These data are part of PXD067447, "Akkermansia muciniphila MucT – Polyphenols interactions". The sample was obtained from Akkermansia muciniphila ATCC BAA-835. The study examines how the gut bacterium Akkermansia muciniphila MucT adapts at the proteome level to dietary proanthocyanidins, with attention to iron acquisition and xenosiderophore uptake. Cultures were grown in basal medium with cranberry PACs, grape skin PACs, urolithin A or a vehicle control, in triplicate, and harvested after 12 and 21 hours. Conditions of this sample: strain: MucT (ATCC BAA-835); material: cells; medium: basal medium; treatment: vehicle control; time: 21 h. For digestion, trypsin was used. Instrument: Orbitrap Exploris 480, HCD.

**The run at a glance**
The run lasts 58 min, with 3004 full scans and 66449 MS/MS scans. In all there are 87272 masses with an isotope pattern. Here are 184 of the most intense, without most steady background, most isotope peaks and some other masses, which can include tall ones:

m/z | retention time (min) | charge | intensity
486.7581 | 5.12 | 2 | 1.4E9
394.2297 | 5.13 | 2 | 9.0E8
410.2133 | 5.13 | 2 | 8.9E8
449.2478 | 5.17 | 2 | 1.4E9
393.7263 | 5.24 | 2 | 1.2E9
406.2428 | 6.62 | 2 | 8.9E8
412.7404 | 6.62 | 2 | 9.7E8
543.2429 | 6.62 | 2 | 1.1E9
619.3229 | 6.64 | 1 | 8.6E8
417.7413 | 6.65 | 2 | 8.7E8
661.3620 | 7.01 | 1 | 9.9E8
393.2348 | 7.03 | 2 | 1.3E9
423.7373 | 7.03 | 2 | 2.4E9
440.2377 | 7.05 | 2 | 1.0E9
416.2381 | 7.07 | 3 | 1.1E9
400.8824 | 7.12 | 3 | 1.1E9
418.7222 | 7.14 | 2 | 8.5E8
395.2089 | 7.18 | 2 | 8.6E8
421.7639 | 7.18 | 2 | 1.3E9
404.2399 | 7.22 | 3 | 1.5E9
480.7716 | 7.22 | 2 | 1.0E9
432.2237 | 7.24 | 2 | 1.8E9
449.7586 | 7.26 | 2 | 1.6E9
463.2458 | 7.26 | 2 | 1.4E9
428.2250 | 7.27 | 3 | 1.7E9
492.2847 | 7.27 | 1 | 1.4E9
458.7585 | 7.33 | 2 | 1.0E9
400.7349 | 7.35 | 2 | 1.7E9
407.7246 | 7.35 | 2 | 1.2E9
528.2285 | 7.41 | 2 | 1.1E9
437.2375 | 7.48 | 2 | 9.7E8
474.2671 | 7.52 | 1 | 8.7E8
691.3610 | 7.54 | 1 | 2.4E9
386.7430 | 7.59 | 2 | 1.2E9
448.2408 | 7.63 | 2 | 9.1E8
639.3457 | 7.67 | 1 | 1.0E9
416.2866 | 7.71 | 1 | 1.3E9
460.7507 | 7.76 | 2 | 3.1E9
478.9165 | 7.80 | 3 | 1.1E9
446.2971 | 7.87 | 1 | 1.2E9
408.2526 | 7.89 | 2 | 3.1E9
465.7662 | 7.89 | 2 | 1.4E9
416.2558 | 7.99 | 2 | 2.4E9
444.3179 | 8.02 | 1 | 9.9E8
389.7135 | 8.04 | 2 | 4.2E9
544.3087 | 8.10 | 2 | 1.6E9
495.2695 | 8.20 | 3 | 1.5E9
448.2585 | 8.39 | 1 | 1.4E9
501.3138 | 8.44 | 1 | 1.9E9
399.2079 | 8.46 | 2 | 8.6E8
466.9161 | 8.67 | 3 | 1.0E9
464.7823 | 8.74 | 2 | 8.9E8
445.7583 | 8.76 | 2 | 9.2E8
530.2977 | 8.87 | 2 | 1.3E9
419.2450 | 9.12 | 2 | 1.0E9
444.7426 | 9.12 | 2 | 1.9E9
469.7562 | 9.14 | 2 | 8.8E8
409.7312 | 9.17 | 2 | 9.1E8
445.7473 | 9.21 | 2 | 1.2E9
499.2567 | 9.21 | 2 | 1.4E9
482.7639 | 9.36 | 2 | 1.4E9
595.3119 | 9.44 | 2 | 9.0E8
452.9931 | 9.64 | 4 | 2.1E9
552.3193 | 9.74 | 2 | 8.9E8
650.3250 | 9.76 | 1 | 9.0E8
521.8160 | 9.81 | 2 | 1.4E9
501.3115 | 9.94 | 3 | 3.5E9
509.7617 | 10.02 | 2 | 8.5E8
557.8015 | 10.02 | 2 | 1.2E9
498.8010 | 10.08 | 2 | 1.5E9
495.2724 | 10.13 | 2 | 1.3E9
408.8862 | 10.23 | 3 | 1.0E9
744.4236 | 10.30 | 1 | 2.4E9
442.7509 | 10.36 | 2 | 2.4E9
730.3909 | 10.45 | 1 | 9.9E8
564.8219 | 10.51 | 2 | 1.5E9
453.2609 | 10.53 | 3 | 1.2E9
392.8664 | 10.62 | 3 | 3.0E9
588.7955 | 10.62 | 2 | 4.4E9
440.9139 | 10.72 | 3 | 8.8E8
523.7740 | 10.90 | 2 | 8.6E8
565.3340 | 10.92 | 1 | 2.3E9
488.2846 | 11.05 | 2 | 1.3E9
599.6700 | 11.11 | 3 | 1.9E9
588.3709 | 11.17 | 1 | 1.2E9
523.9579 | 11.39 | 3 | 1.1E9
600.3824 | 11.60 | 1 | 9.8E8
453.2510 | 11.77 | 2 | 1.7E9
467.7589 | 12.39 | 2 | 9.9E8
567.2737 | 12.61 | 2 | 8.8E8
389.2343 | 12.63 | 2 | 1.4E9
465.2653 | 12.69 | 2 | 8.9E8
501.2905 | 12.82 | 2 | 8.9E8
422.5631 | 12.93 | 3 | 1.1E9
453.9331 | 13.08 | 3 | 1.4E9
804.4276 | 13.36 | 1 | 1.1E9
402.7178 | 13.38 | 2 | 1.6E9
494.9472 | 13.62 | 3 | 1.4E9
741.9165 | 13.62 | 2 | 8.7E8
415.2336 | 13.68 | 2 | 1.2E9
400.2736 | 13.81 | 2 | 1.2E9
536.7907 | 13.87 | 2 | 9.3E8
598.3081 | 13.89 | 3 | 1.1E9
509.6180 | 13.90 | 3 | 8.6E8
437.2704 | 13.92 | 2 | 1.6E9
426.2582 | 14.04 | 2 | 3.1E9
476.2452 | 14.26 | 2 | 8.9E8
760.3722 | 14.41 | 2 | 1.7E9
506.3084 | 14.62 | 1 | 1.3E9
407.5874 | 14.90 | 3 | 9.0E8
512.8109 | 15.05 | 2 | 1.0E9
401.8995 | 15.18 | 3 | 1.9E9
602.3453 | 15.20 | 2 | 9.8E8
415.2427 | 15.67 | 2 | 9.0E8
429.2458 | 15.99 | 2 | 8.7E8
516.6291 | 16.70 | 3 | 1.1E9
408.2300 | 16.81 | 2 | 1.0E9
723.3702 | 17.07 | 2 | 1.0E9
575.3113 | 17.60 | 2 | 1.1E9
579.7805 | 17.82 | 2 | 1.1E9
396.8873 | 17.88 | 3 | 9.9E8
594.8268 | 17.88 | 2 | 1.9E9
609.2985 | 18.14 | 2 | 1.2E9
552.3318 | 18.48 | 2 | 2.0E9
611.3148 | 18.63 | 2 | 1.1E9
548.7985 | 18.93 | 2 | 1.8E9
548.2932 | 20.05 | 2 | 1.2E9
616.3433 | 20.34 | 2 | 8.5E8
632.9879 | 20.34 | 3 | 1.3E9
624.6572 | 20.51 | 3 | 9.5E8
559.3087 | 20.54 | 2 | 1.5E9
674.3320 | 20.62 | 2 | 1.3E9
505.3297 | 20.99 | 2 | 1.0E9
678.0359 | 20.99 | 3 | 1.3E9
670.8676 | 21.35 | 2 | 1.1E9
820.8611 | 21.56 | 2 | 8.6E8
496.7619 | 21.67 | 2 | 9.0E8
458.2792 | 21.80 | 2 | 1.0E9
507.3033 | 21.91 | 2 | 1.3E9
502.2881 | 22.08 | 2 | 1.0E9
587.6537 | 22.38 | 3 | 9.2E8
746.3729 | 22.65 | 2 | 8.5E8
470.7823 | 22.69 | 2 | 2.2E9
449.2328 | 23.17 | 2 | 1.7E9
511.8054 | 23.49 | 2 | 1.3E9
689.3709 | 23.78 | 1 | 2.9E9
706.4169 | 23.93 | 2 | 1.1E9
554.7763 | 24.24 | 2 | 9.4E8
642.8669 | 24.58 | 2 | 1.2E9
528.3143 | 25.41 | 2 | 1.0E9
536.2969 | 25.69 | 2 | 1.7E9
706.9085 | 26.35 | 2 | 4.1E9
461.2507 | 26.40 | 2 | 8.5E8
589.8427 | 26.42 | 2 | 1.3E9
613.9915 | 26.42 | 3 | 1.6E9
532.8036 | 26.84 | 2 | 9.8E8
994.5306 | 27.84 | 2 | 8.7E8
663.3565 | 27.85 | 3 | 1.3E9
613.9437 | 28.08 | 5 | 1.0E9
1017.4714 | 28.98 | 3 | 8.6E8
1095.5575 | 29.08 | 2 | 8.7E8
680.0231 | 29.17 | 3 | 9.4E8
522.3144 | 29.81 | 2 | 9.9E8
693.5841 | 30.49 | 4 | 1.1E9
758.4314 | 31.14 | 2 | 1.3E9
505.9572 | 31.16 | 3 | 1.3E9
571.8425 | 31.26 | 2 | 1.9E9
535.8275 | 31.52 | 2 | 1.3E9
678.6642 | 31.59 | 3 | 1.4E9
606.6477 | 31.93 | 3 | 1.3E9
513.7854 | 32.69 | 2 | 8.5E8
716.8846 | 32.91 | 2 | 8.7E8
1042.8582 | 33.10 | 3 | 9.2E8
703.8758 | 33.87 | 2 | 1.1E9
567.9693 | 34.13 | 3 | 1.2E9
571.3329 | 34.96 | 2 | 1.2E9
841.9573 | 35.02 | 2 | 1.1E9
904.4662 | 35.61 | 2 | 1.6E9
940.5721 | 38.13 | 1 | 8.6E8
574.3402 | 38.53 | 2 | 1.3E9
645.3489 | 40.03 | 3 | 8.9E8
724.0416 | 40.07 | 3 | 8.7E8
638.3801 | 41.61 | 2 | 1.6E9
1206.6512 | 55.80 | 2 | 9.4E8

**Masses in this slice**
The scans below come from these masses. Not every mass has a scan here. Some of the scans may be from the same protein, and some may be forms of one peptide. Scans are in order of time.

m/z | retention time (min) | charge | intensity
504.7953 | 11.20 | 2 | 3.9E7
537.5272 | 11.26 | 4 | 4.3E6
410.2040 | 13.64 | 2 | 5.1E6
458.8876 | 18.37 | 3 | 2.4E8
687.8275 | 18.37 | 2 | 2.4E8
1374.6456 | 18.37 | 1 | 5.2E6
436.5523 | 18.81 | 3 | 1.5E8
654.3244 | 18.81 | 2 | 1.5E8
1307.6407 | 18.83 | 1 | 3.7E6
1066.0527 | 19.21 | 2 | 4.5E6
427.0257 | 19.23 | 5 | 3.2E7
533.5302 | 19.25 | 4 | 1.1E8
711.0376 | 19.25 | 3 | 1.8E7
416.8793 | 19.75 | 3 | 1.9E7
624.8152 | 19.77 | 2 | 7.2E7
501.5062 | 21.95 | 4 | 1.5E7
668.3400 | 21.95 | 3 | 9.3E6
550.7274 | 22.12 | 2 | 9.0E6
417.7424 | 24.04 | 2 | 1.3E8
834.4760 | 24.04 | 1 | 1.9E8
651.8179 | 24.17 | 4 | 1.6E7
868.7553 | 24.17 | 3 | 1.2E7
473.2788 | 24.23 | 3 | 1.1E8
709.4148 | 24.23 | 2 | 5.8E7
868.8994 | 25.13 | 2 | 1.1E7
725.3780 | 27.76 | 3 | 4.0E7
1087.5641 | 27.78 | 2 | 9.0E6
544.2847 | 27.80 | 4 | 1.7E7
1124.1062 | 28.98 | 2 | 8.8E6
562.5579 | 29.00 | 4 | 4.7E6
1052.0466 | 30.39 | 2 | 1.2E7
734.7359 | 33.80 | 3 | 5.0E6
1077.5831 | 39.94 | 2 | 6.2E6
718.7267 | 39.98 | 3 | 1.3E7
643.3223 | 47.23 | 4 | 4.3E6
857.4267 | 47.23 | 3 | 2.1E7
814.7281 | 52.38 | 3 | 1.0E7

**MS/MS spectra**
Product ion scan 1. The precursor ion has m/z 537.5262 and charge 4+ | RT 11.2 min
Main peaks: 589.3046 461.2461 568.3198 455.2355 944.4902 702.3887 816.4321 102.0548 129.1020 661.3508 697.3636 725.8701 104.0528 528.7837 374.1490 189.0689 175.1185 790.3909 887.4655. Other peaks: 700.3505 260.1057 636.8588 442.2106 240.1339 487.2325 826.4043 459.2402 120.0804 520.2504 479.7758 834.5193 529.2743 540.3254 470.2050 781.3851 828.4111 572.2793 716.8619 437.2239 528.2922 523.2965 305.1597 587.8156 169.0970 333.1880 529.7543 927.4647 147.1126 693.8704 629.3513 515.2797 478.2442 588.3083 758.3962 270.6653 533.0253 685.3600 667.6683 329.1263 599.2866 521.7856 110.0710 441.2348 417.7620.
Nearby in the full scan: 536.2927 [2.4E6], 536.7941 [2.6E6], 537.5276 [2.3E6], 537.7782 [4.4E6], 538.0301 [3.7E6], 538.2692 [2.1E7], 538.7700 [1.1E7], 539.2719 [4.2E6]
Top hit: NRPSLEEFEKKM(+15.99)ETHKK (prob. 0.90)
Source protein: beta-N-acetylhexosaminidase (Amuc_1032, B2UQX3)
Interpreted peaks:
102.0548	imm(E)
104.0528	imm(M)
110.0710	imm(H)
120.0804	imm(F)
129.1020	y1-H2O
147.1126	y1
437.2239	b4-H2O
441.2348	y10^3+
455.2355	b4
523.2965	y8^2+
533.0253	precursor-H2O^4+
540.3254	a5
568.3198	b5
587.8156	y9^2+
629.3513	y10-CH4SO^2+
661.3508	y10^2+
667.6683	b16^3+
693.8704	y11-CH4SO^2+
697.3636	b6
716.8619	y11-H2O^2+
725.8701	y11^2+
758.3962	y12-CH4SO^2+
781.3851	y12-H2O^2+
790.3909	y12^2+
826.4043	b7
Probably mixed in: MGANIQGAGTR/2 at m/z 538.27, with y1 175.1185, b2 189.0689, b3 260.1057, y3 333.1880, b4 374.1490, y5 461.2461, b5 487.2325, y6 589.3046, y7 702.3887, y8 816.4321, y9 887.4655, y10 944.4902

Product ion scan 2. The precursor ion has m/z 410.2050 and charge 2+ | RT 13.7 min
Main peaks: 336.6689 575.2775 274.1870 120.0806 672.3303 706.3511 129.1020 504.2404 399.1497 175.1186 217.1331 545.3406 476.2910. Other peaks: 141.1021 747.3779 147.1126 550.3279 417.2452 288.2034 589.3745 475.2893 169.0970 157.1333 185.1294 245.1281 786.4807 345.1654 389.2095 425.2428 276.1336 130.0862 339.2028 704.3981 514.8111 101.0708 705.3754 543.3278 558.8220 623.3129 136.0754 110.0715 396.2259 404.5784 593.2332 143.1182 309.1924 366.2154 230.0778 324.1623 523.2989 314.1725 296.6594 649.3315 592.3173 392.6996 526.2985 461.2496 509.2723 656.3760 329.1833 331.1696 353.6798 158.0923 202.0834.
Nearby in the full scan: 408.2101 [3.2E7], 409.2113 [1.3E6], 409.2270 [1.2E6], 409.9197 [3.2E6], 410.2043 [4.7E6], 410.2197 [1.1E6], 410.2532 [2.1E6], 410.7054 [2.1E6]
Top hit: FPADDVR (prob. 0.99)
Source protein: beta-N-acetylhexosaminidase (Amuc_1032, B2UQX3)
Interpreted peaks:
120.0806	imm(F)
141.1021	internal PA-CO
158.0923	y1-NH3
169.0970	internal PA
175.1186	y1
217.1331	a2
245.1281	b2
274.1870	y2
336.6689	y6^2+
389.2095	y3
399.1497	internal PADD
504.2404	y4
575.2775	y5
672.3303	y6

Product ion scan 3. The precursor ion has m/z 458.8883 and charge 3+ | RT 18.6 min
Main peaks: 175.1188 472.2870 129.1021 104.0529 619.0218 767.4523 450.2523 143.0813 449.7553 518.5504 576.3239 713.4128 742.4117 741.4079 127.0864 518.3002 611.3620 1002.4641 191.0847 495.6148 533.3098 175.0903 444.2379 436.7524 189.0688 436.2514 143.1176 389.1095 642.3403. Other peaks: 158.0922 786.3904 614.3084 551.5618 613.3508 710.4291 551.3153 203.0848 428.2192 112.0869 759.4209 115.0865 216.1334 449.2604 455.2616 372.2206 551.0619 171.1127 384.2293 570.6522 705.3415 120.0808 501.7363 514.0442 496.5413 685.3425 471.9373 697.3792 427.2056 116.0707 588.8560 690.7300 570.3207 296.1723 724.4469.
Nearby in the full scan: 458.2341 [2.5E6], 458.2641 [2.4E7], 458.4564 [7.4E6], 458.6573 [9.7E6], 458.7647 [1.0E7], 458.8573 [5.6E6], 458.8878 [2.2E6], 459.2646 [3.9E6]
Top hit: AMAVSETAWGSHK (prob. 0.90)
Source protein: beta-N-acetylhexosaminidase (Amuc_1032, B2UQX3)
Interpreted peaks:
104.0529	imm(M)
129.1021	y1-H2O
175.0903	a2
203.0848	b2
501.7363	y9^2+
614.3084	y5
685.3425	y6
786.3904	y7
1002.4641	y9

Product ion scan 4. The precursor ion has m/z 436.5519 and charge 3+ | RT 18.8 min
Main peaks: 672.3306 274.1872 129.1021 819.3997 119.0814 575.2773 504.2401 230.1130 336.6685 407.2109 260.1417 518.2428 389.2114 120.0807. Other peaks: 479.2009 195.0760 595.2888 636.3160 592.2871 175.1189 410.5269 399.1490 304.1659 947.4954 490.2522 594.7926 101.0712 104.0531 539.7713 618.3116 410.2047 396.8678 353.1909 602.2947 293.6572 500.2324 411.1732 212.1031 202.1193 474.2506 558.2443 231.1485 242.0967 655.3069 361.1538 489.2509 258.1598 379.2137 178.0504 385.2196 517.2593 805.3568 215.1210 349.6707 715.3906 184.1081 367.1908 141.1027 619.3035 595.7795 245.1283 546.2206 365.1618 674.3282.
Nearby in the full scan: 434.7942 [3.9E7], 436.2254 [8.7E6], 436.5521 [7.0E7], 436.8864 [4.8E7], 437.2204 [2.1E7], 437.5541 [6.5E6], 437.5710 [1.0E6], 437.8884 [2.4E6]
Compared with scan 2, this peptide measures about 488.24 Da heavier. Recurring here: scan 2's y1, y2, y3, y4, y5, y6 and y6^2+.
Top hit: TQMKFPADDVR (prob. 0.99)
Source protein: beta-N-acetylhexosaminidase (Amuc_1032, B2UQX3)
Interpreted peaks:
101.0712	imm(Q)
104.0531	imm(M)
120.0807	imm(F)
175.1189	y1
202.1193	a2
212.1031	b2-H2O
230.1130	b2
245.1283	b4^2+
274.1872	y2
336.6685	y6^2+
361.1538	b3
367.1908	b6^2+
389.2114	y3
399.1490	internal PADD
407.2109	internal MKF
410.2047	y7^2+
474.2506	y8^2+
489.2509	b4
504.2401	y4
539.7713	y9^2+
575.2773	y5
594.7926	y10-H2O^2+
595.2888	y10-NH3^2+
618.3116	b5-H2O
636.3160	b5
655.3069	y6-NH3
672.3306	y6
819.3997	y7
947.4954	y8
Probably mixed in: MKDGAVLINCSR/3 at m/z 436.22, with b2 260.1417, y3 365.1618, y4 479.2009, y5 592.2871, b6 602.2947

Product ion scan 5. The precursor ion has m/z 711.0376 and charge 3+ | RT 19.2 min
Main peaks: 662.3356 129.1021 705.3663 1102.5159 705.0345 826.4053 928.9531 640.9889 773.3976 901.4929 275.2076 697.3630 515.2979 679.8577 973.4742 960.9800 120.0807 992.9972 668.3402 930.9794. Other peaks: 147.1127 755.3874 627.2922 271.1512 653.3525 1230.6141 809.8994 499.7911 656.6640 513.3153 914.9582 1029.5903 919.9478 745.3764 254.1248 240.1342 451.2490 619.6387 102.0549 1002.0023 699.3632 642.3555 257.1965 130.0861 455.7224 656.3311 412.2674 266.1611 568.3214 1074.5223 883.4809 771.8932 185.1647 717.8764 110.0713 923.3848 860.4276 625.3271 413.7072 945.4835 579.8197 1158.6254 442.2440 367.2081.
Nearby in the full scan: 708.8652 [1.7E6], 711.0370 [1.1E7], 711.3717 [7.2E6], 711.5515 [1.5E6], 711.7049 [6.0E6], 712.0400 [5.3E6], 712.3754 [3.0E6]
Relative to scan 1, this peptide measures about 15.98 Da lighter. The peaks in common include scan 1's b5, b6, b7 and y1. Moved by the same mass, divided by the ion's charge: scan 1's y8^2+ to 515.2979, y9^2+ to 579.8197, y10^2+ to 653.3525, y11^2+ to 717.8764.
Top hit: NRPSLEEFEKKMETHKK (prob. 0.99)
Source protein: beta-N-acetylhexosaminidase (Amuc_1032, B2UQX3)
Interpreted peaks:
102.0549	imm(E)
110.0713	imm(H)
120.0807	imm(F)
129.1021	y1-H2O
130.0861	y1-NH3
147.1127	y1
254.1248	b2-NH3
257.1965	y2-H2O
266.1611	internal HK
271.1512	b2
275.2076	y2
367.2081	internal THK
412.2674	y3
413.7072	b7^2+
442.2440	y7-H2O^2+
451.2490	y7^2+
513.3153	y4
515.2979	y8^2+
568.3214	b5
579.8197	y9^2+
625.3271	y5-NH3
642.3555	y5
653.3525	y10^2+
679.8577	b11^2+
697.3630	b6
705.0345	precursor-H2O^3+
705.3663	precursor-NH3^3+
717.8764	y11^2+
745.3764	b12^2+
755.3874	y6-H2O
773.3976	y6
809.8994	b13^2+
826.4053	b7
860.4276	b14^2+
883.4809	y7-H2O
901.4929	y7
919.9478	b15-H2O^2+
928.9531	b15^2+
930.9794	y15^2+
945.4835	a8
973.4742	b8
992.9972	b16^2+
1029.5903	y8
1074.5223	a9
1102.5159	b9
1158.6254	y9
1230.6141	b10

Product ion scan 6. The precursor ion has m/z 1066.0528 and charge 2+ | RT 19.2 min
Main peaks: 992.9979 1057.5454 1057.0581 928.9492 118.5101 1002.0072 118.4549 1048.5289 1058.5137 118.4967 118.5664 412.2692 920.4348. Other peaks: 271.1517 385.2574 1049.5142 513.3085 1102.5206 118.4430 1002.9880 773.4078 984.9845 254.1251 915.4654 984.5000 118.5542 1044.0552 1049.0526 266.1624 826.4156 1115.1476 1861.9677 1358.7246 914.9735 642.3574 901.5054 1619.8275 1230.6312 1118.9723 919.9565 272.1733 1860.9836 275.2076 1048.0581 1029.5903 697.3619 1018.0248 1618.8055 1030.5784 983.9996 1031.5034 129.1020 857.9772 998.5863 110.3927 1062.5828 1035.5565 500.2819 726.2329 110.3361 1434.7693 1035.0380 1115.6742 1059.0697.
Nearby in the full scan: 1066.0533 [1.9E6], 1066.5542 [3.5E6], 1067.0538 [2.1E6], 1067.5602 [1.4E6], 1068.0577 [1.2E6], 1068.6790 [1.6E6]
Same neutral mass as scan 5, at another charge and at about the same time. The peaks in common include that scan's b16^2+, y2, y3, y4, y5, y6, y7 and y8.
Top hit: NRPSLEEFEKKMETHKK (prob. 0.99)
Source protein: beta-N-acetylhexosaminidase (Amuc_1032, B2UQX3)
Interpreted peaks:
129.1020	y1-H2O
254.1251	b2-NH3
266.1624	internal HK
271.1517	b2
275.2076	y2
412.2692	y3
513.3085	y4
642.3574	y5
697.3619	b6
773.4078	y6
826.4156	b7
901.5054	y7
919.9565	b15-H2O^2+
920.4348	b15-NH3^2+
928.9492	b15^2+
983.9996	b16-H2O^2+
984.5000	b16-NH3^2+
992.9979	b16^2+
1029.5903	y8
1057.0581	precursor-H2O^2+
1057.5454	precursor-NH3^2+
1102.5206	b9
1230.6312	b10
1358.7246	b11
1434.7693	y11
1618.8055	b13
1860.9836	y15

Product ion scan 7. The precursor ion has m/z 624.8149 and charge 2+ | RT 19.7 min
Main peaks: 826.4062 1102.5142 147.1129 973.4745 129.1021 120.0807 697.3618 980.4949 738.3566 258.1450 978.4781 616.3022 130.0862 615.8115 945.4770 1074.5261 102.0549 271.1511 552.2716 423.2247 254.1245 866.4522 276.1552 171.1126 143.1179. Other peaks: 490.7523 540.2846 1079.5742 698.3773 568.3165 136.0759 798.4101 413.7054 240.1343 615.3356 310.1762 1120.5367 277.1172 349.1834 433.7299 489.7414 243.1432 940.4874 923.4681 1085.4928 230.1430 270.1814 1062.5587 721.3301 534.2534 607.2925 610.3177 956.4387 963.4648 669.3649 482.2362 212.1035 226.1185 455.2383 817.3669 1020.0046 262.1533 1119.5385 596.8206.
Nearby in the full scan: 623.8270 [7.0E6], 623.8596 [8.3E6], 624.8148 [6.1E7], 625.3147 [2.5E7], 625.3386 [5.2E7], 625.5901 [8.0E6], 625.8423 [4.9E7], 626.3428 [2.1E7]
Against scan 5, this peptide measures about 882.48 Da lighter. Recurring here: scan 5's b2, b5, b6, b7, b7^2+, b8, b9 and y1. Moved by the same mass, divided by the ion's charge: scan 5's y9 to 276.1552 (y2 here), y15^2+ to 489.7414 (y8^2+ here).
Top hit: NRPSLEEFEK (prob. 0.99)
Source protein: beta-N-acetylhexosaminidase (Amuc_1032, B2UQX3)
Interpreted peaks:
102.0549	imm(E)
120.0807	imm(F)
129.1021	y1-H2O
130.0862	y1-NH3
147.1129	y1
254.1245	b2-NH3
258.1450	y2-H2O
271.1511	b2
276.1552	y2
277.1172	internal EF
349.1834	b6^2+
413.7054	b7^2+
423.2247	y3
455.2383	b4
489.7414	y8^2+
534.2534	y4-H2O
552.2716	y4
568.3165	b5
615.8115	precursor-H2O^2+
616.3022	precursor-NH3^2+
669.3649	a6
697.3618	b6
798.4101	a7
826.4062	b7
945.4770	a8
956.4387	b8-NH3
973.4745	b8
978.4781	y8
1074.5261	a9
1085.4928	b9-NH3
1102.5142	b9

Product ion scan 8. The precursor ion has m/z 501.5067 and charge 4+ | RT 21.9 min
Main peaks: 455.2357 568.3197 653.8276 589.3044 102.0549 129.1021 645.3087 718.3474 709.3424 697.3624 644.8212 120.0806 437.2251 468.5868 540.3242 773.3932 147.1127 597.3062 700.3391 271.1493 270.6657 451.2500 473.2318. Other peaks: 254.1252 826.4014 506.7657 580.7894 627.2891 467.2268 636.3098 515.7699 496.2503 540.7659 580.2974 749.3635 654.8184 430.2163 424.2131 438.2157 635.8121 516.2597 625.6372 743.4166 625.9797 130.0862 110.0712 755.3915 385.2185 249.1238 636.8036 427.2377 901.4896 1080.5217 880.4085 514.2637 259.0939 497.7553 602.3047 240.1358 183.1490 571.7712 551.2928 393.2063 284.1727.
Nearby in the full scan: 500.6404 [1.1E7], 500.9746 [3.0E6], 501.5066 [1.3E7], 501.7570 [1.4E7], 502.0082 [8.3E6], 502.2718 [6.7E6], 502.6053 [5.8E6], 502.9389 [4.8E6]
Relative to scan 5, the neutral mass is about 128.09 Da lighter. Recurring here: that scan's b2, b5, b6, b7 and y1. Moved by the same mass: that scan's y3 to 284.1727 (y2 here), y4 to 385.2185 (y3 here), y5 to 514.2637 (y4 here), y6 to 645.3087 (y5 here), y7 to 773.3932 (y6 here).
Top hit: NRPSLEEFEKKMETHK (prob. 0.99)
Source protein: beta-N-acetylhexosaminidase (Amuc_1032, B2UQX3)
Interpreted peaks:
102.0549	imm(E)
110.0712	imm(H)
120.0806	imm(F)
129.1021	y1-H2O
130.0862	y1-NH3
147.1127	y1
249.1238	y4-NH3^2+
254.1252	b2-NH3
259.0939	internal EE
271.1493	b2
284.1727	y2
385.2185	y3
393.2063	y9^3+
427.2377	a4
437.2251	b4-H2O
451.2500	y7^2+
455.2357	b4
496.2503	y4-H2O
506.7657	y8-H2O^2+
514.2637	y4
515.7699	y8^2+
540.3242	a5
551.2928	b5-NH3
568.3197	b5
580.2974	y9-H2O^2+
580.7894	y9-NH3^2+
589.3044	y9^2+
627.2891	y5-H2O
644.8212	y10-H2O^2+
645.3087	y5
653.8276	y10^2+
697.3624	b6
709.3424	y11-H2O^2+
718.3474	y11^2+
755.3915	y6-H2O
773.3932	y6
826.4014	b7
901.4896	y7

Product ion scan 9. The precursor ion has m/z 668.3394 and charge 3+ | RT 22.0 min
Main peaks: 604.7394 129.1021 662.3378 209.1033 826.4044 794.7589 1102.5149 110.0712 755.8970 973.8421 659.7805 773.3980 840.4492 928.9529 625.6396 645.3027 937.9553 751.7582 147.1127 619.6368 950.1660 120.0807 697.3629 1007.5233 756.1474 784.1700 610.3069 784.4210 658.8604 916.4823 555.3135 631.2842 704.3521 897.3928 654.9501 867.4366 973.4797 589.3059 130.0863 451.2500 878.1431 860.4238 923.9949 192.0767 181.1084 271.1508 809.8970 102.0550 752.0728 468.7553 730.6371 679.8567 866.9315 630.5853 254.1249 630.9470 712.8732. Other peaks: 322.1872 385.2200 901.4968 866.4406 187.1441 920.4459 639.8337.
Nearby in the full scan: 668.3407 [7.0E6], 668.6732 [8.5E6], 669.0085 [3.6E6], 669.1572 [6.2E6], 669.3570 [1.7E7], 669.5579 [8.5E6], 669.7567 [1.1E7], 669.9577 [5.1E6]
Same neutral mass as scan 8, in a different charge state and at about the same time. Recurring here: that scan's b7, y1, y3, y5, y6, y7, y7^2+ and y9^2+.
Top hit: NRPSLEEFEKKMETHK (prob. 0.99)
Source protein: beta-N-acetylhexosaminidase (Amuc_1032, B2UQX3)
Interpreted peaks:
102.0550	imm(E)
110.0712	imm(H)
120.0807	imm(F)
129.1021	y1-H2O
130.0863	y1-NH3
147.1127	y1
254.1249	b2-NH3
271.1508	b2
385.2200	y3
451.2500	y7^2+
589.3059	y9^2+
645.3027	y5
662.3378	precursor-H2O^3+
679.8567	b11^2+
697.3629	b6
773.3980	y6
809.8970	b13^2+
826.4044	b7
860.4238	b14^2+
866.9315	y14^2+
867.4366	y14^2+ M+1
901.4968	y7
920.4459	b15-NH3^2+
928.9529	b15^2+
973.4797	b8
1102.5149	b9

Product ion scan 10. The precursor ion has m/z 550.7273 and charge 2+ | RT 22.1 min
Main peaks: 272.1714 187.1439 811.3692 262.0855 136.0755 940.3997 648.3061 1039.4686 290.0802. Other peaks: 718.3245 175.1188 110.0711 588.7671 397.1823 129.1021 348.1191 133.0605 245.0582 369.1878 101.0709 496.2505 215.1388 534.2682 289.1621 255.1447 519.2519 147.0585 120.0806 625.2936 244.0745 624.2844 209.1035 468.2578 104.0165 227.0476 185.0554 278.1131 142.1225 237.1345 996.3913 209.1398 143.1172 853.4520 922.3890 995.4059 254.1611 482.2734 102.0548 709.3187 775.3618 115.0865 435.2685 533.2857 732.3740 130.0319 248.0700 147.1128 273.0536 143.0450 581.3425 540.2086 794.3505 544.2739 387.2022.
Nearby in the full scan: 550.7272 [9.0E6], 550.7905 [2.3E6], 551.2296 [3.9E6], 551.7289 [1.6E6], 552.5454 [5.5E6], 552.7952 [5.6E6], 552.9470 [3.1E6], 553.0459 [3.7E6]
Top hit: DC(+71.04)YNFDPR (prob. 0.75) or other (prob. 0.25)
Source protein: beta-N-acetylhexosaminidase (Amuc_1032, B2UQX3), if the peptide is right
Interpreted peaks:
120.0806	imm(F)
136.0755	imm(Y)
175.1188	y1
254.1611	y2-H2O
255.1447	y2-NH3
262.0855	a2
272.1714	y2
278.1131	internal YN
290.0802	b2
369.1878	y3-H2O
387.2022	y3
397.1823	y6-H2O^2+
534.2682	y4
540.2086	internal YNFD
648.3061	y5
794.3505	y6-NH3
811.3692	y6

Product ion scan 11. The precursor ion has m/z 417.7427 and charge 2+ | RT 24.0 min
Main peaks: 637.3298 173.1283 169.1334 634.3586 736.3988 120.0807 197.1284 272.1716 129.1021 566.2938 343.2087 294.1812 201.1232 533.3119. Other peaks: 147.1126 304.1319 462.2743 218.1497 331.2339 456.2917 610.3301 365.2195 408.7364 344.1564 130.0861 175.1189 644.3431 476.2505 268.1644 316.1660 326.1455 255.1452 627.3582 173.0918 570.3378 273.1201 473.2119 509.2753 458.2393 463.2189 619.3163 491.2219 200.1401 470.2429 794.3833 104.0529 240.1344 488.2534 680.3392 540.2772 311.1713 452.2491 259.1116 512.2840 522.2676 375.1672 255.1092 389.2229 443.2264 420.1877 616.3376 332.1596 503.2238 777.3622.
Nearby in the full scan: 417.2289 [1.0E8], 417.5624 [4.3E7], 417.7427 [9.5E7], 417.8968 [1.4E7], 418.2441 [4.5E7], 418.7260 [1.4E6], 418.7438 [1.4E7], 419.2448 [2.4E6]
Top hit: SLTAMLAK (prob. 0.99)
Source protein: beta-N-acetylhexosaminidase (Amuc_1032, B2UQX3)
Interpreted peaks:
104.0529	imm(M)
129.1021	y1-H2O
130.0861	y1-NH3
147.1126	y1
173.1283	a2
200.1401	y2-H2O
201.1232	b2
218.1497	y2
304.1319	internal TAM
316.1660	internal AML
331.2339	y3
365.2195	y7-H2O^2+
408.7364	precursor-H2O^2+
462.2743	y4
533.3119	y5
634.3586	y6
Probably mixed in: KYPSFGNLAPR/3 at m/z 417.23, with y1 175.1189, y2 272.1716, y3 343.2087, y4 456.2917, b4 476.2505, y5 570.3378, y6 627.3582, b6 680.3392, b7 794.3833

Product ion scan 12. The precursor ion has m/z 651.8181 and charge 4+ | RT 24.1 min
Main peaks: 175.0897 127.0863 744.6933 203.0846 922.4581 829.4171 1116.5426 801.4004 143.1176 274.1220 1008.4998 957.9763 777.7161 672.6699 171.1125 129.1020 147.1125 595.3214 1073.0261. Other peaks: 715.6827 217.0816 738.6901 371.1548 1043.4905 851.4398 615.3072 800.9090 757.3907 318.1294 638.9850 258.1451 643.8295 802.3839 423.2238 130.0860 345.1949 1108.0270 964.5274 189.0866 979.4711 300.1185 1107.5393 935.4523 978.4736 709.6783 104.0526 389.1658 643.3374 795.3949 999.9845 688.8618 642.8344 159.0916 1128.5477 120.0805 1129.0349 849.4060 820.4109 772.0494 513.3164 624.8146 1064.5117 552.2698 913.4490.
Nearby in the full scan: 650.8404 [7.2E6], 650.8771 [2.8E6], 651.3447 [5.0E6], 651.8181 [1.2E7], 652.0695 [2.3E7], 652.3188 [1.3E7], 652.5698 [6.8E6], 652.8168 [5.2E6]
Relative to scan 7, the neutral mass is about 1355.63 Da heavier. Recurring here: scan 7's y1, y3, y4 and y8.
Top hit: AMAVSETAWGSHKNRPSLEEFEK (prob. 0.99)
Source protein: beta-N-acetylhexosaminidase (Amuc_1032, B2UQX3)
Interpreted peaks:
104.0526	imm(M)
120.0805	imm(F)
129.1020	y1-H2O
130.0860	y1-NH3
143.1176	internal AV-CO
147.1125	y1
159.0916	imm(W)
171.1125	internal AV
175.0897	a2
189.0866	internal SE-CO
203.0846	b2
217.0816	internal SE
258.1451	y2-H2O
274.1220	b3
300.1185	internal SET-H2O
318.1294	internal SET
389.1658	internal SETA
423.2238	y3
552.2698	y4
615.3072	y15^3+
624.8146	y10^2+
638.9850	y16^3+
672.6699	y17^3+
688.8618	y11^2+
715.6827	y18^3+
744.6933	y19^3+
757.3907	y12^2+
777.7161	y20^3+
800.9090	y13^2+
801.4004	y21^3+
820.4109	y14-H2O^2+
829.4171	y14^2+
913.4490	y15-H2O^2+
922.4581	y15^2+
957.9763	y16^2+
978.4736	y8
979.4711	y8 M+1
999.9845	y17-NH3^2+
1008.4998	y17^2+
1064.5117	y18-NH3^2+
1073.0261	y18^2+
1107.5393	y19-H2O^2+
1108.0270	y19-NH3^2+
1116.5426	y19^2+

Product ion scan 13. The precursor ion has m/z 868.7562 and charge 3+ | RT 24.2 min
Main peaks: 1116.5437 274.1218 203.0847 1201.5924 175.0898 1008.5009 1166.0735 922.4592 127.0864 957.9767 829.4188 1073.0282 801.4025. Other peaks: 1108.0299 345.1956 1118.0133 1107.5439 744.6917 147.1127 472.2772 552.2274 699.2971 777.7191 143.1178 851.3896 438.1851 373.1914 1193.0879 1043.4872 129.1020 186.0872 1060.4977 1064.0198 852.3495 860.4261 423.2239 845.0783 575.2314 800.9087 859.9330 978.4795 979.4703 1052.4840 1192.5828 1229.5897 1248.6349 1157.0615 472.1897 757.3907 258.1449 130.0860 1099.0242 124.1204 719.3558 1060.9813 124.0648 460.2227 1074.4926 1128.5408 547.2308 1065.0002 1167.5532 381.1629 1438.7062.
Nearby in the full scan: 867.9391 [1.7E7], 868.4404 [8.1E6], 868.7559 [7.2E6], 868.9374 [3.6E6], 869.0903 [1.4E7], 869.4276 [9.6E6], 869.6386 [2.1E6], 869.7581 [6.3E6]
The same neutral mass as scan 12, at another charge and at about the same time. The peaks in common include that scan's y14^2+, y15^2+, y16^2+, y17^2+, y18^2+, y19^2+, y20^3+ and y21^3+.
Top hit: AMAVSETAWGSHKNRPSLEEFEK (prob. 0.99)
Source protein: beta-N-acetylhexosaminidase (Amuc_1032, B2UQX3)
Interpreted peaks:
129.1020	y1-H2O
130.0860	y1-NH3
147.1127	y1
175.0898	a2
203.0847	b2
258.1449	y2-H2O
274.1218	b3
345.1956	a4
373.1914	b4
423.2239	y3
460.2227	b5
757.3907	y12^2+
777.7191	y20^3+
800.9087	y13^2+
801.4025	y21^3+
829.4188	y14^2+
845.0783	y22^3+
922.4592	y15^2+
957.9767	y16^2+
978.4795	y8
1008.5009	y17^2+
1064.0198	y18-H2O^2+
1073.0282	y18^2+
1107.5439	y19-H2O^2+
1108.0299	y19-NH3^2+
1116.5437	y19^2+
1157.0615	y20-H2O^2+
1166.0735	y20^2+
1192.5828	y21-H2O^2+
1193.0879	y21-NH3^2+
1201.5924	y21^2+
1248.6349	y10

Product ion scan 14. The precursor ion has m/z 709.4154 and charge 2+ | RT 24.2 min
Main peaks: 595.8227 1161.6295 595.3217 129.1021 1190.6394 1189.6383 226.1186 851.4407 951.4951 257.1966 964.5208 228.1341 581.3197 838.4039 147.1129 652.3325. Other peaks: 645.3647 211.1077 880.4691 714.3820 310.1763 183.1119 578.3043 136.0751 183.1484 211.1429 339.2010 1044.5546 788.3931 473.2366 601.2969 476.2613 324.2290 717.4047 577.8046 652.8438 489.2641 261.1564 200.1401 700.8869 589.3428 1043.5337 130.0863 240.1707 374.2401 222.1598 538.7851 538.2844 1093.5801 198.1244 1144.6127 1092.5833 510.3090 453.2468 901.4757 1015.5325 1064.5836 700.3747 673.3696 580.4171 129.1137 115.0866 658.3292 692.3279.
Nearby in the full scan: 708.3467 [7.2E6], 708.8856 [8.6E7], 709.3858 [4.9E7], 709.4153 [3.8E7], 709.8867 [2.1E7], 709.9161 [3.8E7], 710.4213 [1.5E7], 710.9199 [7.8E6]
Top hit: KKPILWYDINK (prob. 0.99)
Source protein: beta-N-acetylhexosaminidase (Amuc_1032, B2UQX3)
Interpreted peaks:
129.1021	y1-H2O
130.0863	y1-NH3
136.0751	imm(Y)
147.1129	y1
240.1707	b2-NH3
257.1966	b2
261.1564	y2
324.2290	internal PIL
374.2401	y3
489.2641	y4
510.3090	internal PILW
580.4171	b5
581.3197	y9^2+
645.3647	y10^2+
652.3325	y5
673.3696	internal PILWY
788.3931	internal PILWYD
838.4039	y6
951.4951	y7
1064.5836	y8
1144.6127	y9-NH3
1161.6295	y9
Probably mixed in: LNPQIHLQYYK/2 at m/z 708.89, with b2 228.1341, y2 310.1763, b4 453.2468, y3 473.2366, y4 601.2969, y5 714.3820, y6 851.4407, y7 964.5208, y8 1092.5833, y9 1189.6383

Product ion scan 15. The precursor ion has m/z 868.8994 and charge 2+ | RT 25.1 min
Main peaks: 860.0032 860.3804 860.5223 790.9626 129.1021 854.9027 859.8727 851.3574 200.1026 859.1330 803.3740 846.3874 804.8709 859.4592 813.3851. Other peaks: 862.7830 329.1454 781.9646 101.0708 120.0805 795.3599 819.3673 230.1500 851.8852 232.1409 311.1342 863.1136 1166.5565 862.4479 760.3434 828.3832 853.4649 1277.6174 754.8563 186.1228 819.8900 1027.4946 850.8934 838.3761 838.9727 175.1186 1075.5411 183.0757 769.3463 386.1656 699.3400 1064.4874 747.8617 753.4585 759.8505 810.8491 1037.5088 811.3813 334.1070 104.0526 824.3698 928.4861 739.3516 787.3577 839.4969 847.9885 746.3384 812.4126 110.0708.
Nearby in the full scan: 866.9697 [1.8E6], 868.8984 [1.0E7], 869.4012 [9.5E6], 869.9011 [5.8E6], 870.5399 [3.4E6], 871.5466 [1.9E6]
Top hit: KGQGDNVEAQMSDFT(-18.01)K (prob. 0.25) or KGQGDNVEAQMS(-18.01)DFTK (prob. 0.05) or other (prob. 0.70)
Source protein: beta-N-acetylhexosaminidase (Amuc_1032, B2UQX3), if the peptide is right
Interpreted peaks, taking the likeliest candidate:
101.0708	imm(Q)
104.0526	imm(M)
120.0805	imm(F)
129.1021	y1-H2O
186.1228	b2
230.1500	y2
699.3400	b7
828.3832	b8
838.3761	y7
860.3804	precursor-NH3^2+

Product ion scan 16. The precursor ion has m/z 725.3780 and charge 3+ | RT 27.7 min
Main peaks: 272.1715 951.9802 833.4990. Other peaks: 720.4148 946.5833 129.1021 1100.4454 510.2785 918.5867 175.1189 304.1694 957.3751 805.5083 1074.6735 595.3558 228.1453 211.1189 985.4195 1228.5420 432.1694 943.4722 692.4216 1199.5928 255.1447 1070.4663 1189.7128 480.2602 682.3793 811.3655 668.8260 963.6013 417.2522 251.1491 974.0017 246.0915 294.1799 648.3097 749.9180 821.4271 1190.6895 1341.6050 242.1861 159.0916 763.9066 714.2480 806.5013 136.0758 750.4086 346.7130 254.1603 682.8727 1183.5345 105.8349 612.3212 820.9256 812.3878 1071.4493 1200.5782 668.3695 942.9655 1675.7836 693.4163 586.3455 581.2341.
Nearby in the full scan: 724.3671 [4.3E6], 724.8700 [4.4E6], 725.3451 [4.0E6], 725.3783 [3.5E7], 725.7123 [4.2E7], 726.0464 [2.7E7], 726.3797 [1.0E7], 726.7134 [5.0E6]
Top hit: ARPGGAPILLKDC(+71.04)YNFDPR (prob. 0.90)
Source protein: beta-N-acetylhexosaminidase (Amuc_1032, B2UQX3)
Interpreted peaks:
136.0758	imm(Y)
175.1189	y1
211.1189	b2-NH3
228.1453	b2
242.1861	internal LK
254.1603	y2-H2O
255.1447	y2-NH3
272.1715	y2
304.1694	b7^2+
417.2522	b9^2+
510.2785	b6
581.2341	internal KDC(+71.04)Y
586.3455	b12-H2O^2+
595.3558	b12^2+
648.3097	y5
682.3793	b13^2+
692.4216	a8
720.4148	b8
763.9066	b14^2+
805.5083	a9
811.3655	y6
820.9256	b15^2+
821.4271	b15^2+ M+1
833.4990	b9
918.5867	a10
942.9655	b17-H2O^2+
943.4722	b17-NH3^2+
946.5833	b10
951.9802	b17^2+
974.0017	y17^2+
985.4195	y7
1074.6735	b11
1100.4454	y8
1189.7128	b12
1228.5420	y9

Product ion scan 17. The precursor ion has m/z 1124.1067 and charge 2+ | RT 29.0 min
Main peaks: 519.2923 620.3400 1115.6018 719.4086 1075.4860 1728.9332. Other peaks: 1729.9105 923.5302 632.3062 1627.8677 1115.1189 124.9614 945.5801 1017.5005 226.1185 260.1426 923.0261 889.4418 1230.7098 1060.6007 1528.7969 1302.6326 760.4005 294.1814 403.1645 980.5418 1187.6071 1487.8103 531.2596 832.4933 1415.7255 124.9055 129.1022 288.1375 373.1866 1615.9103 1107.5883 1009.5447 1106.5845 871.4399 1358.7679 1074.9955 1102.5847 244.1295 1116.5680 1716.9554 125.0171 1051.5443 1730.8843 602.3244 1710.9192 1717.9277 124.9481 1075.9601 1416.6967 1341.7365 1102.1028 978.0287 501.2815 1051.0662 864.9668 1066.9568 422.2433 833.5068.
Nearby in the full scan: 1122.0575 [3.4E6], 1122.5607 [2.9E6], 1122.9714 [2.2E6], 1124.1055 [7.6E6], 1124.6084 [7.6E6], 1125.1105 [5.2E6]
Top hit: C(+71.04)IDKTKEQGIDLIVTPQFK (prob. 0.75) or other (prob. 0.25)
Source protein: beta-N-acetylhexosaminidase (Amuc_1032, B2UQX3), if the peptide is right
Interpreted peaks:
129.1022	y1-H2O
226.1185	internal PQ
244.1295	internal DK
260.1426	a2
288.1375	b2
294.1814	y2
373.1866	internal PQF
403.1645	b3
422.2433	y3
501.2815	y4-H2O
519.2923	y4
531.2596	b4
602.3244	y5-H2O
620.3400	y5
632.3062	b5
719.4086	y6
760.4005	b6
832.4933	y7
864.9668	b15^2+
871.4399	b7-H2O
889.4418	b7
923.0261	y16^2+
923.5302	y16^2+ M+1
945.5801	y8
980.5418	y17^2+
1017.5005	b8
1060.6007	y9
1115.6018	precursor-NH3^2+
1187.6071	b10
1230.7098	y11
1302.6326	b11
1341.7365	y12-NH3
1358.7679	y12
1415.7255	b12
1487.8103	y13
1528.7969	b13
1615.9103	y14
1627.8677	b14
1710.9192	b15-H2O
1716.9554	y15
1728.9332	b15

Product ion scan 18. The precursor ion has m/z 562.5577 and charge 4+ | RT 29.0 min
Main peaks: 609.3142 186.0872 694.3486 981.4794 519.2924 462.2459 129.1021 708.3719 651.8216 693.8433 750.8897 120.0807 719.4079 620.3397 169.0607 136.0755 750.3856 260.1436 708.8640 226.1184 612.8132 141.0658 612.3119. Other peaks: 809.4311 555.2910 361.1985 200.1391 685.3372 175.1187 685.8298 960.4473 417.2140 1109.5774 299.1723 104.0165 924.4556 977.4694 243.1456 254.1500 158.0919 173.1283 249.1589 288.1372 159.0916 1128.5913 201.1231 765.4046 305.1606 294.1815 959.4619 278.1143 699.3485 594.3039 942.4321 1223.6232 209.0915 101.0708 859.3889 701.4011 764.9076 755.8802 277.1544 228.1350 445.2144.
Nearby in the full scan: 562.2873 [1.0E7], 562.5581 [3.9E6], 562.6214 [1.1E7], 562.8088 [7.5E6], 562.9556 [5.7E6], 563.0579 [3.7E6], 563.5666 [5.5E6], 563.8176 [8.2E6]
Top hit: C(+71.04)IDKTKEQGIDLIVTPQFK (prob. 0.40) or other (prob. 0.60)
Source protein: beta-N-acetylhexosaminidase (Amuc_1032, B2UQX3), if the peptide is right
Interpreted peaks:
101.0708	imm(Q)
120.0807	imm(F)
129.1021	y1-H2O
260.1436	a2
277.1544	y2-NH3
288.1372	b2
294.1815	y2
299.1723	internal QGI
519.2924	y4
594.3039	b10^2+
620.3397	y5
651.8216	b11^2+
701.4011	y6-H2O
719.4079	y6
764.9076	b13^2+
765.4046	b13^2+ M+1

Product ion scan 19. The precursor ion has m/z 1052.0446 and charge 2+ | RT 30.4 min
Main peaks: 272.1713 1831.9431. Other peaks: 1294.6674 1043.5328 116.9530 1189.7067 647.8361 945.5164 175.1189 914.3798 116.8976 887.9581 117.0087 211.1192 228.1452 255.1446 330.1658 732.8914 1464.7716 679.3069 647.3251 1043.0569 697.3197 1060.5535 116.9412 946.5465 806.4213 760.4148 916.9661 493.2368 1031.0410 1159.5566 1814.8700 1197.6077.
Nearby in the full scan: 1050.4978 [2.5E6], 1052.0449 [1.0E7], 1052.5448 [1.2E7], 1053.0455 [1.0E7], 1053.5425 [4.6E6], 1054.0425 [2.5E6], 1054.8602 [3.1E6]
Against scan 16, this peptide measures about 71.04 Da lighter. Shared peaks include scan 16's b2, b12, y1 and y2. Moved by the same mass: scan 16's y7 to 914.3798.
Top hit: ARPGGAPILLKDCYNFDPR (prob. 0.60) or other (prob. 0.40)
Source protein: beta-N-acetylhexosaminidase (Amuc_1032, B2UQX3), if the peptide is right
Interpreted peaks:
175.1189	y1
211.1192	b2-NH3
228.1452	b2
255.1446	y2-NH3
272.1713	y2
914.3798	y7
1043.5328	precursor-NH3^2+
1189.7067	b12

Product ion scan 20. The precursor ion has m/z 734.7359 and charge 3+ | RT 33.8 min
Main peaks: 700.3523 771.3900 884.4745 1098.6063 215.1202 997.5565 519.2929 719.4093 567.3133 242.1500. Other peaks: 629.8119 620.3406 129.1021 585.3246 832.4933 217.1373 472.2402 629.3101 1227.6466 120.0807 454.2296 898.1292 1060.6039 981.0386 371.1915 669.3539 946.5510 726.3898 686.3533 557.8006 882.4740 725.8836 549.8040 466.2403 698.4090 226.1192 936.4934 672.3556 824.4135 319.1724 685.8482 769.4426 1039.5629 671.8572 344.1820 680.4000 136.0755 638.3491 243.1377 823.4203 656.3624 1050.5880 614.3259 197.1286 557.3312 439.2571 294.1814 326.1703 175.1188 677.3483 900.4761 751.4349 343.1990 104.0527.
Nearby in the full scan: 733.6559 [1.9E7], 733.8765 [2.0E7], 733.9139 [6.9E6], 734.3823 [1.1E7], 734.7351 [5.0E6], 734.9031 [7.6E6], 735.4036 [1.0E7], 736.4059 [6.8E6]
Top hit: unassigned

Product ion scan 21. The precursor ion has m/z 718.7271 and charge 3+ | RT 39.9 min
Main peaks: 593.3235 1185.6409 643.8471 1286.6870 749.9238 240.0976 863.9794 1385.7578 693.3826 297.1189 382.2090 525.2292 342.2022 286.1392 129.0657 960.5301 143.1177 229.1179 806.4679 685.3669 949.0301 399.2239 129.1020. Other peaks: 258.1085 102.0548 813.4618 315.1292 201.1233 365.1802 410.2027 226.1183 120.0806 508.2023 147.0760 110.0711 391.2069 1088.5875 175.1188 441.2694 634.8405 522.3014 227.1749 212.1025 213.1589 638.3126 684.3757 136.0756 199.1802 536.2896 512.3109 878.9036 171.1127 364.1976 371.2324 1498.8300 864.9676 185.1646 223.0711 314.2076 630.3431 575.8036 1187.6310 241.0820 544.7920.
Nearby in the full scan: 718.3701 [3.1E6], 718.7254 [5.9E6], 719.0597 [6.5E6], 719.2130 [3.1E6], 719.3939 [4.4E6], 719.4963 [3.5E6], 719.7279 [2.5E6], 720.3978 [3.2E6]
Top hit: EQGIDLIVTPQFKYYLAR (prob. 0.99)
Source protein: beta-N-acetylhexosaminidase (Amuc_1032, B2UQX3)
Interpreted peaks:
102.0548	a1
120.0806	imm(F)
136.0756	imm(Y)
143.1177	internal GI-CO
171.1127	internal GI
175.1188	y1
185.1646	internal IV-CO
199.1802	internal LI-CO
201.1233	internal VT
213.1589	internal IV
226.1183	internal PQ
227.1749	internal LI
229.1179	internal ID
240.0976	b2-H2O
241.0820	b2-NH3
258.1085	b2
286.1392	internal GID
297.1189	b3-H2O
314.2076	internal IVT
315.1292	b3
342.2022	internal IDL
399.2239	internal GIDL
410.2027	b4-H2O
441.2694	internal DLIV
522.3014	y4
525.2292	b5-H2O
536.2896	y8-NH3^2+
544.7920	y8^2+
593.3235	y9^2+
634.8405	y10-H2O^2+
638.3126	b6-H2O
643.8471	y10^2+
684.3757	y11-H2O^2+
685.3669	y5
693.3826	y11^2+
749.9238	y12^2+
806.4679	y13^2+
813.4618	y6
863.9794	y14^2+
949.0301	y16^2+
960.5301	y7
1088.5875	y8
1185.6409	y9
1286.6870	y10
1385.7578	y11
1498.8300	y12

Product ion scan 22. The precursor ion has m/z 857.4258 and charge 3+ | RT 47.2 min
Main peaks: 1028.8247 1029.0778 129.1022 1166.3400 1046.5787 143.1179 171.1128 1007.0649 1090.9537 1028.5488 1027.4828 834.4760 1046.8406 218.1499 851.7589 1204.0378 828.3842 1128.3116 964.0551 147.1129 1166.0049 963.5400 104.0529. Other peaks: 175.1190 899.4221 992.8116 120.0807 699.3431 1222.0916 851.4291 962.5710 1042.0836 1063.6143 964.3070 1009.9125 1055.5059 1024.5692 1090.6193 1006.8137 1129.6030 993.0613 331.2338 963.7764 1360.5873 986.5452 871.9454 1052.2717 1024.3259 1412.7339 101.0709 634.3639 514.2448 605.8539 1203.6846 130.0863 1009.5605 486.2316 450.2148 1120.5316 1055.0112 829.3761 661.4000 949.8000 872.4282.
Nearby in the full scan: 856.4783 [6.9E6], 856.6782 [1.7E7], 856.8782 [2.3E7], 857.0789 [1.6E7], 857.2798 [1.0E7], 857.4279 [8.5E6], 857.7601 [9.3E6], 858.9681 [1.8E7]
Against scan 11, the neutral mass is about 1735.78 Da heavier. Shared peaks include scan 11's y1, y2, y3 and y6.
Top hit: KGQGDNVEAQMSDFTKSLTAMLAK (prob. 0.99)
Source protein: beta-N-acetylhexosaminidase (Amuc_1032, B2UQX3)
Interpreted peaks:
101.0709	imm(Q)
104.0529	imm(M)
120.0807	imm(F)
129.1022	y1-H2O
130.0863	y1-NH3
147.1129	y1
218.1499	y2
331.2338	y3
450.2148	b9^2+
486.2316	b5
514.2448	b10^2+
634.3639	y6
699.3431	b7
828.3842	b8
834.4760	y8
851.4291	precursor-H2O^3+
851.7589	precursor-H2O^3+ M+1
871.9454	y16^2+
899.4221	b9
962.5710	y9
1027.4828	b10
1063.6143	y10
1360.5873	b13
1412.7339	y13

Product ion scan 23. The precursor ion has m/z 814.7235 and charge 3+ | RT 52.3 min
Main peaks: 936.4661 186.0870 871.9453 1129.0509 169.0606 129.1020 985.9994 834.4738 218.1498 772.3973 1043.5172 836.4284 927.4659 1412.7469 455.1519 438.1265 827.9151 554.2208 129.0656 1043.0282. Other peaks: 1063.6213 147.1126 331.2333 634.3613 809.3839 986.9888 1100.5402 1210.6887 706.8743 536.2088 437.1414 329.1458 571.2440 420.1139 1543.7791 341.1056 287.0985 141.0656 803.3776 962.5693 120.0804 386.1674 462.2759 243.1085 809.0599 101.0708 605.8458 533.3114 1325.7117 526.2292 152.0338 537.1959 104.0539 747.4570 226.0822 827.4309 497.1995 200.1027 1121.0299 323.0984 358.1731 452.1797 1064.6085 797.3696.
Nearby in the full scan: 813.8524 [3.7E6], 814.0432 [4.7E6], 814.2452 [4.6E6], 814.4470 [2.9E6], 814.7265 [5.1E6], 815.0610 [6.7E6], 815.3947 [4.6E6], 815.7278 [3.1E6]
Compared with scan 22, this peptide measures about 128.11 Da lighter. The peaks in common include scan 22's y2, y3, y6, y8, y9, y10, y13 and y16^2+. Shifted by that mass: that scan's b7 to 571.2440 (b6 here).
Top hit: GQGDNVEAQMSDFTKSLTAMLAK (prob. 0.99)
Source protein: beta-N-acetylhexosaminidase (Amuc_1032, B2UQX3)
Interpreted peaks:
101.0708	imm(Q)
104.0539	imm(M)
120.0804	imm(F)
129.1020	y1-H2O
147.1126	y1
169.0606	b2-NH3
186.0870	b2
200.1027	internal AQ
218.1498	y2
226.0822	b3-NH3
243.1085	b3
287.0985	internal GDN
329.1458	internal DNV
331.2333	y3
341.1056	b4-NH3
386.1674	internal GDNV
455.1519	b5-NH3
462.2759	y4
533.3114	y5
554.2208	b6-NH3
571.2440	b6
605.8458	y11^2+
634.3613	y6
706.8743	y13^2+
772.3973	y14^2+
827.9151	y15-NH3^2+
834.4738	y8
836.4284	y15^2+
871.9453	y16^2+
927.4659	y17-H2O^2+
936.4661	y17^2+
962.5693	y9
985.9994	y18^2+
1043.0282	y19^2+
1063.6213	y10
1100.5402	y20^2+
1129.0509	y21^2+
1210.6887	y11
1325.7117	y12
1412.7469	y13
1543.7791	y14

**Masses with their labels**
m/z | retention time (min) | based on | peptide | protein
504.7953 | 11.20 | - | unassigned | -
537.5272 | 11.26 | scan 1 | NRPSLEEFEKKM(+15.99)ETHKK | beta-N-acetylhexosaminidase (B2UQX3)
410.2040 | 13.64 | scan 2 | FPADDVR | beta-N-acetylhexosaminidase (B2UQX3)
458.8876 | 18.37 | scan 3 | AMAVSETAWGSHK | beta-N-acetylhexosaminidase (B2UQX3)
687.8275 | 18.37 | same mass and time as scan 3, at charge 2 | AMAVSETAWGSHK | beta-N-acetylhexosaminidase (B2UQX3)
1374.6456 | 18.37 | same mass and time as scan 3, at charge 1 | AMAVSETAWGSHK | beta-N-acetylhexosaminidase (B2UQX3)
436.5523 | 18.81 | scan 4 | TQMKFPADDVR | beta-N-acetylhexosaminidase (B2UQX3)
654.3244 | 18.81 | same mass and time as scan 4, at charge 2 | TQMKFPADDVR | beta-N-acetylhexosaminidase (B2UQX3)
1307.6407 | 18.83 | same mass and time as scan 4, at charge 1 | TQMKFPADDVR | beta-N-acetylhexosaminidase (B2UQX3)
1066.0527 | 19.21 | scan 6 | NRPSLEEFEKKMETHKK | beta-N-acetylhexosaminidase (B2UQX3)
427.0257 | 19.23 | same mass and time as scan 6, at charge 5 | NRPSLEEFEKKMETHKK | beta-N-acetylhexosaminidase (B2UQX3)
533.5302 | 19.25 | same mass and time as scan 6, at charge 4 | NRPSLEEFEKKMETHKK | beta-N-acetylhexosaminidase (B2UQX3)
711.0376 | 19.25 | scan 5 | NRPSLEEFEKKMETHKK | beta-N-acetylhexosaminidase (B2UQX3)
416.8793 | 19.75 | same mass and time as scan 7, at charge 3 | NRPSLEEFEK | beta-N-acetylhexosaminidase (B2UQX3)
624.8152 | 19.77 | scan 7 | NRPSLEEFEK | beta-N-acetylhexosaminidase (B2UQX3)
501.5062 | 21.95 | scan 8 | NRPSLEEFEKKMETHK | beta-N-acetylhexosaminidase (B2UQX3)
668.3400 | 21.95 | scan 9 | NRPSLEEFEKKMETHK | beta-N-acetylhexosaminidase (B2UQX3)
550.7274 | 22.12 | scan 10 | DC(+71.04)YNFDPR (uncertain) | beta-N-acetylhexosaminidase (B2UQX3), if the peptide is right
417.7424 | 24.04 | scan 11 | SLTAMLAK | beta-N-acetylhexosaminidase (B2UQX3)
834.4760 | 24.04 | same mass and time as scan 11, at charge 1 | SLTAMLAK | beta-N-acetylhexosaminidase (B2UQX3)
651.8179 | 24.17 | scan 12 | AMAVSETAWGSHKNRPSLEEFEK | beta-N-acetylhexosaminidase (B2UQX3)
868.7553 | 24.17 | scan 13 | AMAVSETAWGSHKNRPSLEEFEK | beta-N-acetylhexosaminidase (B2UQX3)
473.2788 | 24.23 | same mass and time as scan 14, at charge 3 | KKPILWYDINK | beta-N-acetylhexosaminidase (B2UQX3)
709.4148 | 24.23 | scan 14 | KKPILWYDINK | beta-N-acetylhexosaminidase (B2UQX3)
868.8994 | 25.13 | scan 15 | KGQGDNVEAQMSDFT(-18.01)K (only a guess) | beta-N-acetylhexosaminidase (B2UQX3), if the peptide is right
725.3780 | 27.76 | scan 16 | ARPGGAPILLKDC(+71.04)YNFDPR | beta-N-acetylhexosaminidase (B2UQX3)
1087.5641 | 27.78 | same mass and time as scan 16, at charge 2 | ARPGGAPILLKDC(+71.04)YNFDPR | beta-N-acetylhexosaminidase (B2UQX3)
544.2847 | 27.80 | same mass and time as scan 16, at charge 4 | ARPGGAPILLKDC(+71.04)YNFDPR | beta-N-acetylhexosaminidase (B2UQX3)
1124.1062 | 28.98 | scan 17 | C(+71.04)IDKTKEQGIDLIVTPQFK (uncertain) | beta-N-acetylhexosaminidase (B2UQX3), if the peptide is right
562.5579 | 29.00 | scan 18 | C(+71.04)IDKTKEQGIDLIVTPQFK (only a guess) | beta-N-acetylhexosaminidase (B2UQX3), if the peptide is right
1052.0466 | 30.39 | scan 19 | ARPGGAPILLKDCYNFDPR (uncertain) | beta-N-acetylhexosaminidase (B2UQX3), if the peptide is right
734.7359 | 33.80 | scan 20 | unassigned | -
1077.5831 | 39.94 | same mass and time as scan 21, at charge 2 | EQGIDLIVTPQFKYYLAR | beta-N-acetylhexosaminidase (B2UQX3)
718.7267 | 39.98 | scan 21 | EQGIDLIVTPQFKYYLAR | beta-N-acetylhexosaminidase (B2UQX3)
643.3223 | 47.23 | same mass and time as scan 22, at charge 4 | KGQGDNVEAQMSDFTKSLTAMLAK | beta-N-acetylhexosaminidase (B2UQX3)
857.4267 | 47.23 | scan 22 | KGQGDNVEAQMSDFTKSLTAMLAK | beta-N-acetylhexosaminidase (B2UQX3)
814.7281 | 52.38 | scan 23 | GQGDNVEAQMSDFTKSLTAMLAK | beta-N-acetylhexosaminidase (B2UQX3)

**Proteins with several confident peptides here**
- Scans 1, 2, 3, 4, 5, 6, 7, 8, 9, 11, 12, 13, 14, 16, 21, 22 and 23: 13 peptides of beta-N-acetylhexosaminidase (Amuc_1032, B2UQX3). These scans cover residues 298-321, 324-334, 360-407 and 444-473 of its 518 residues. Scans 10, 15, 17, 18 and 19 may belong here too.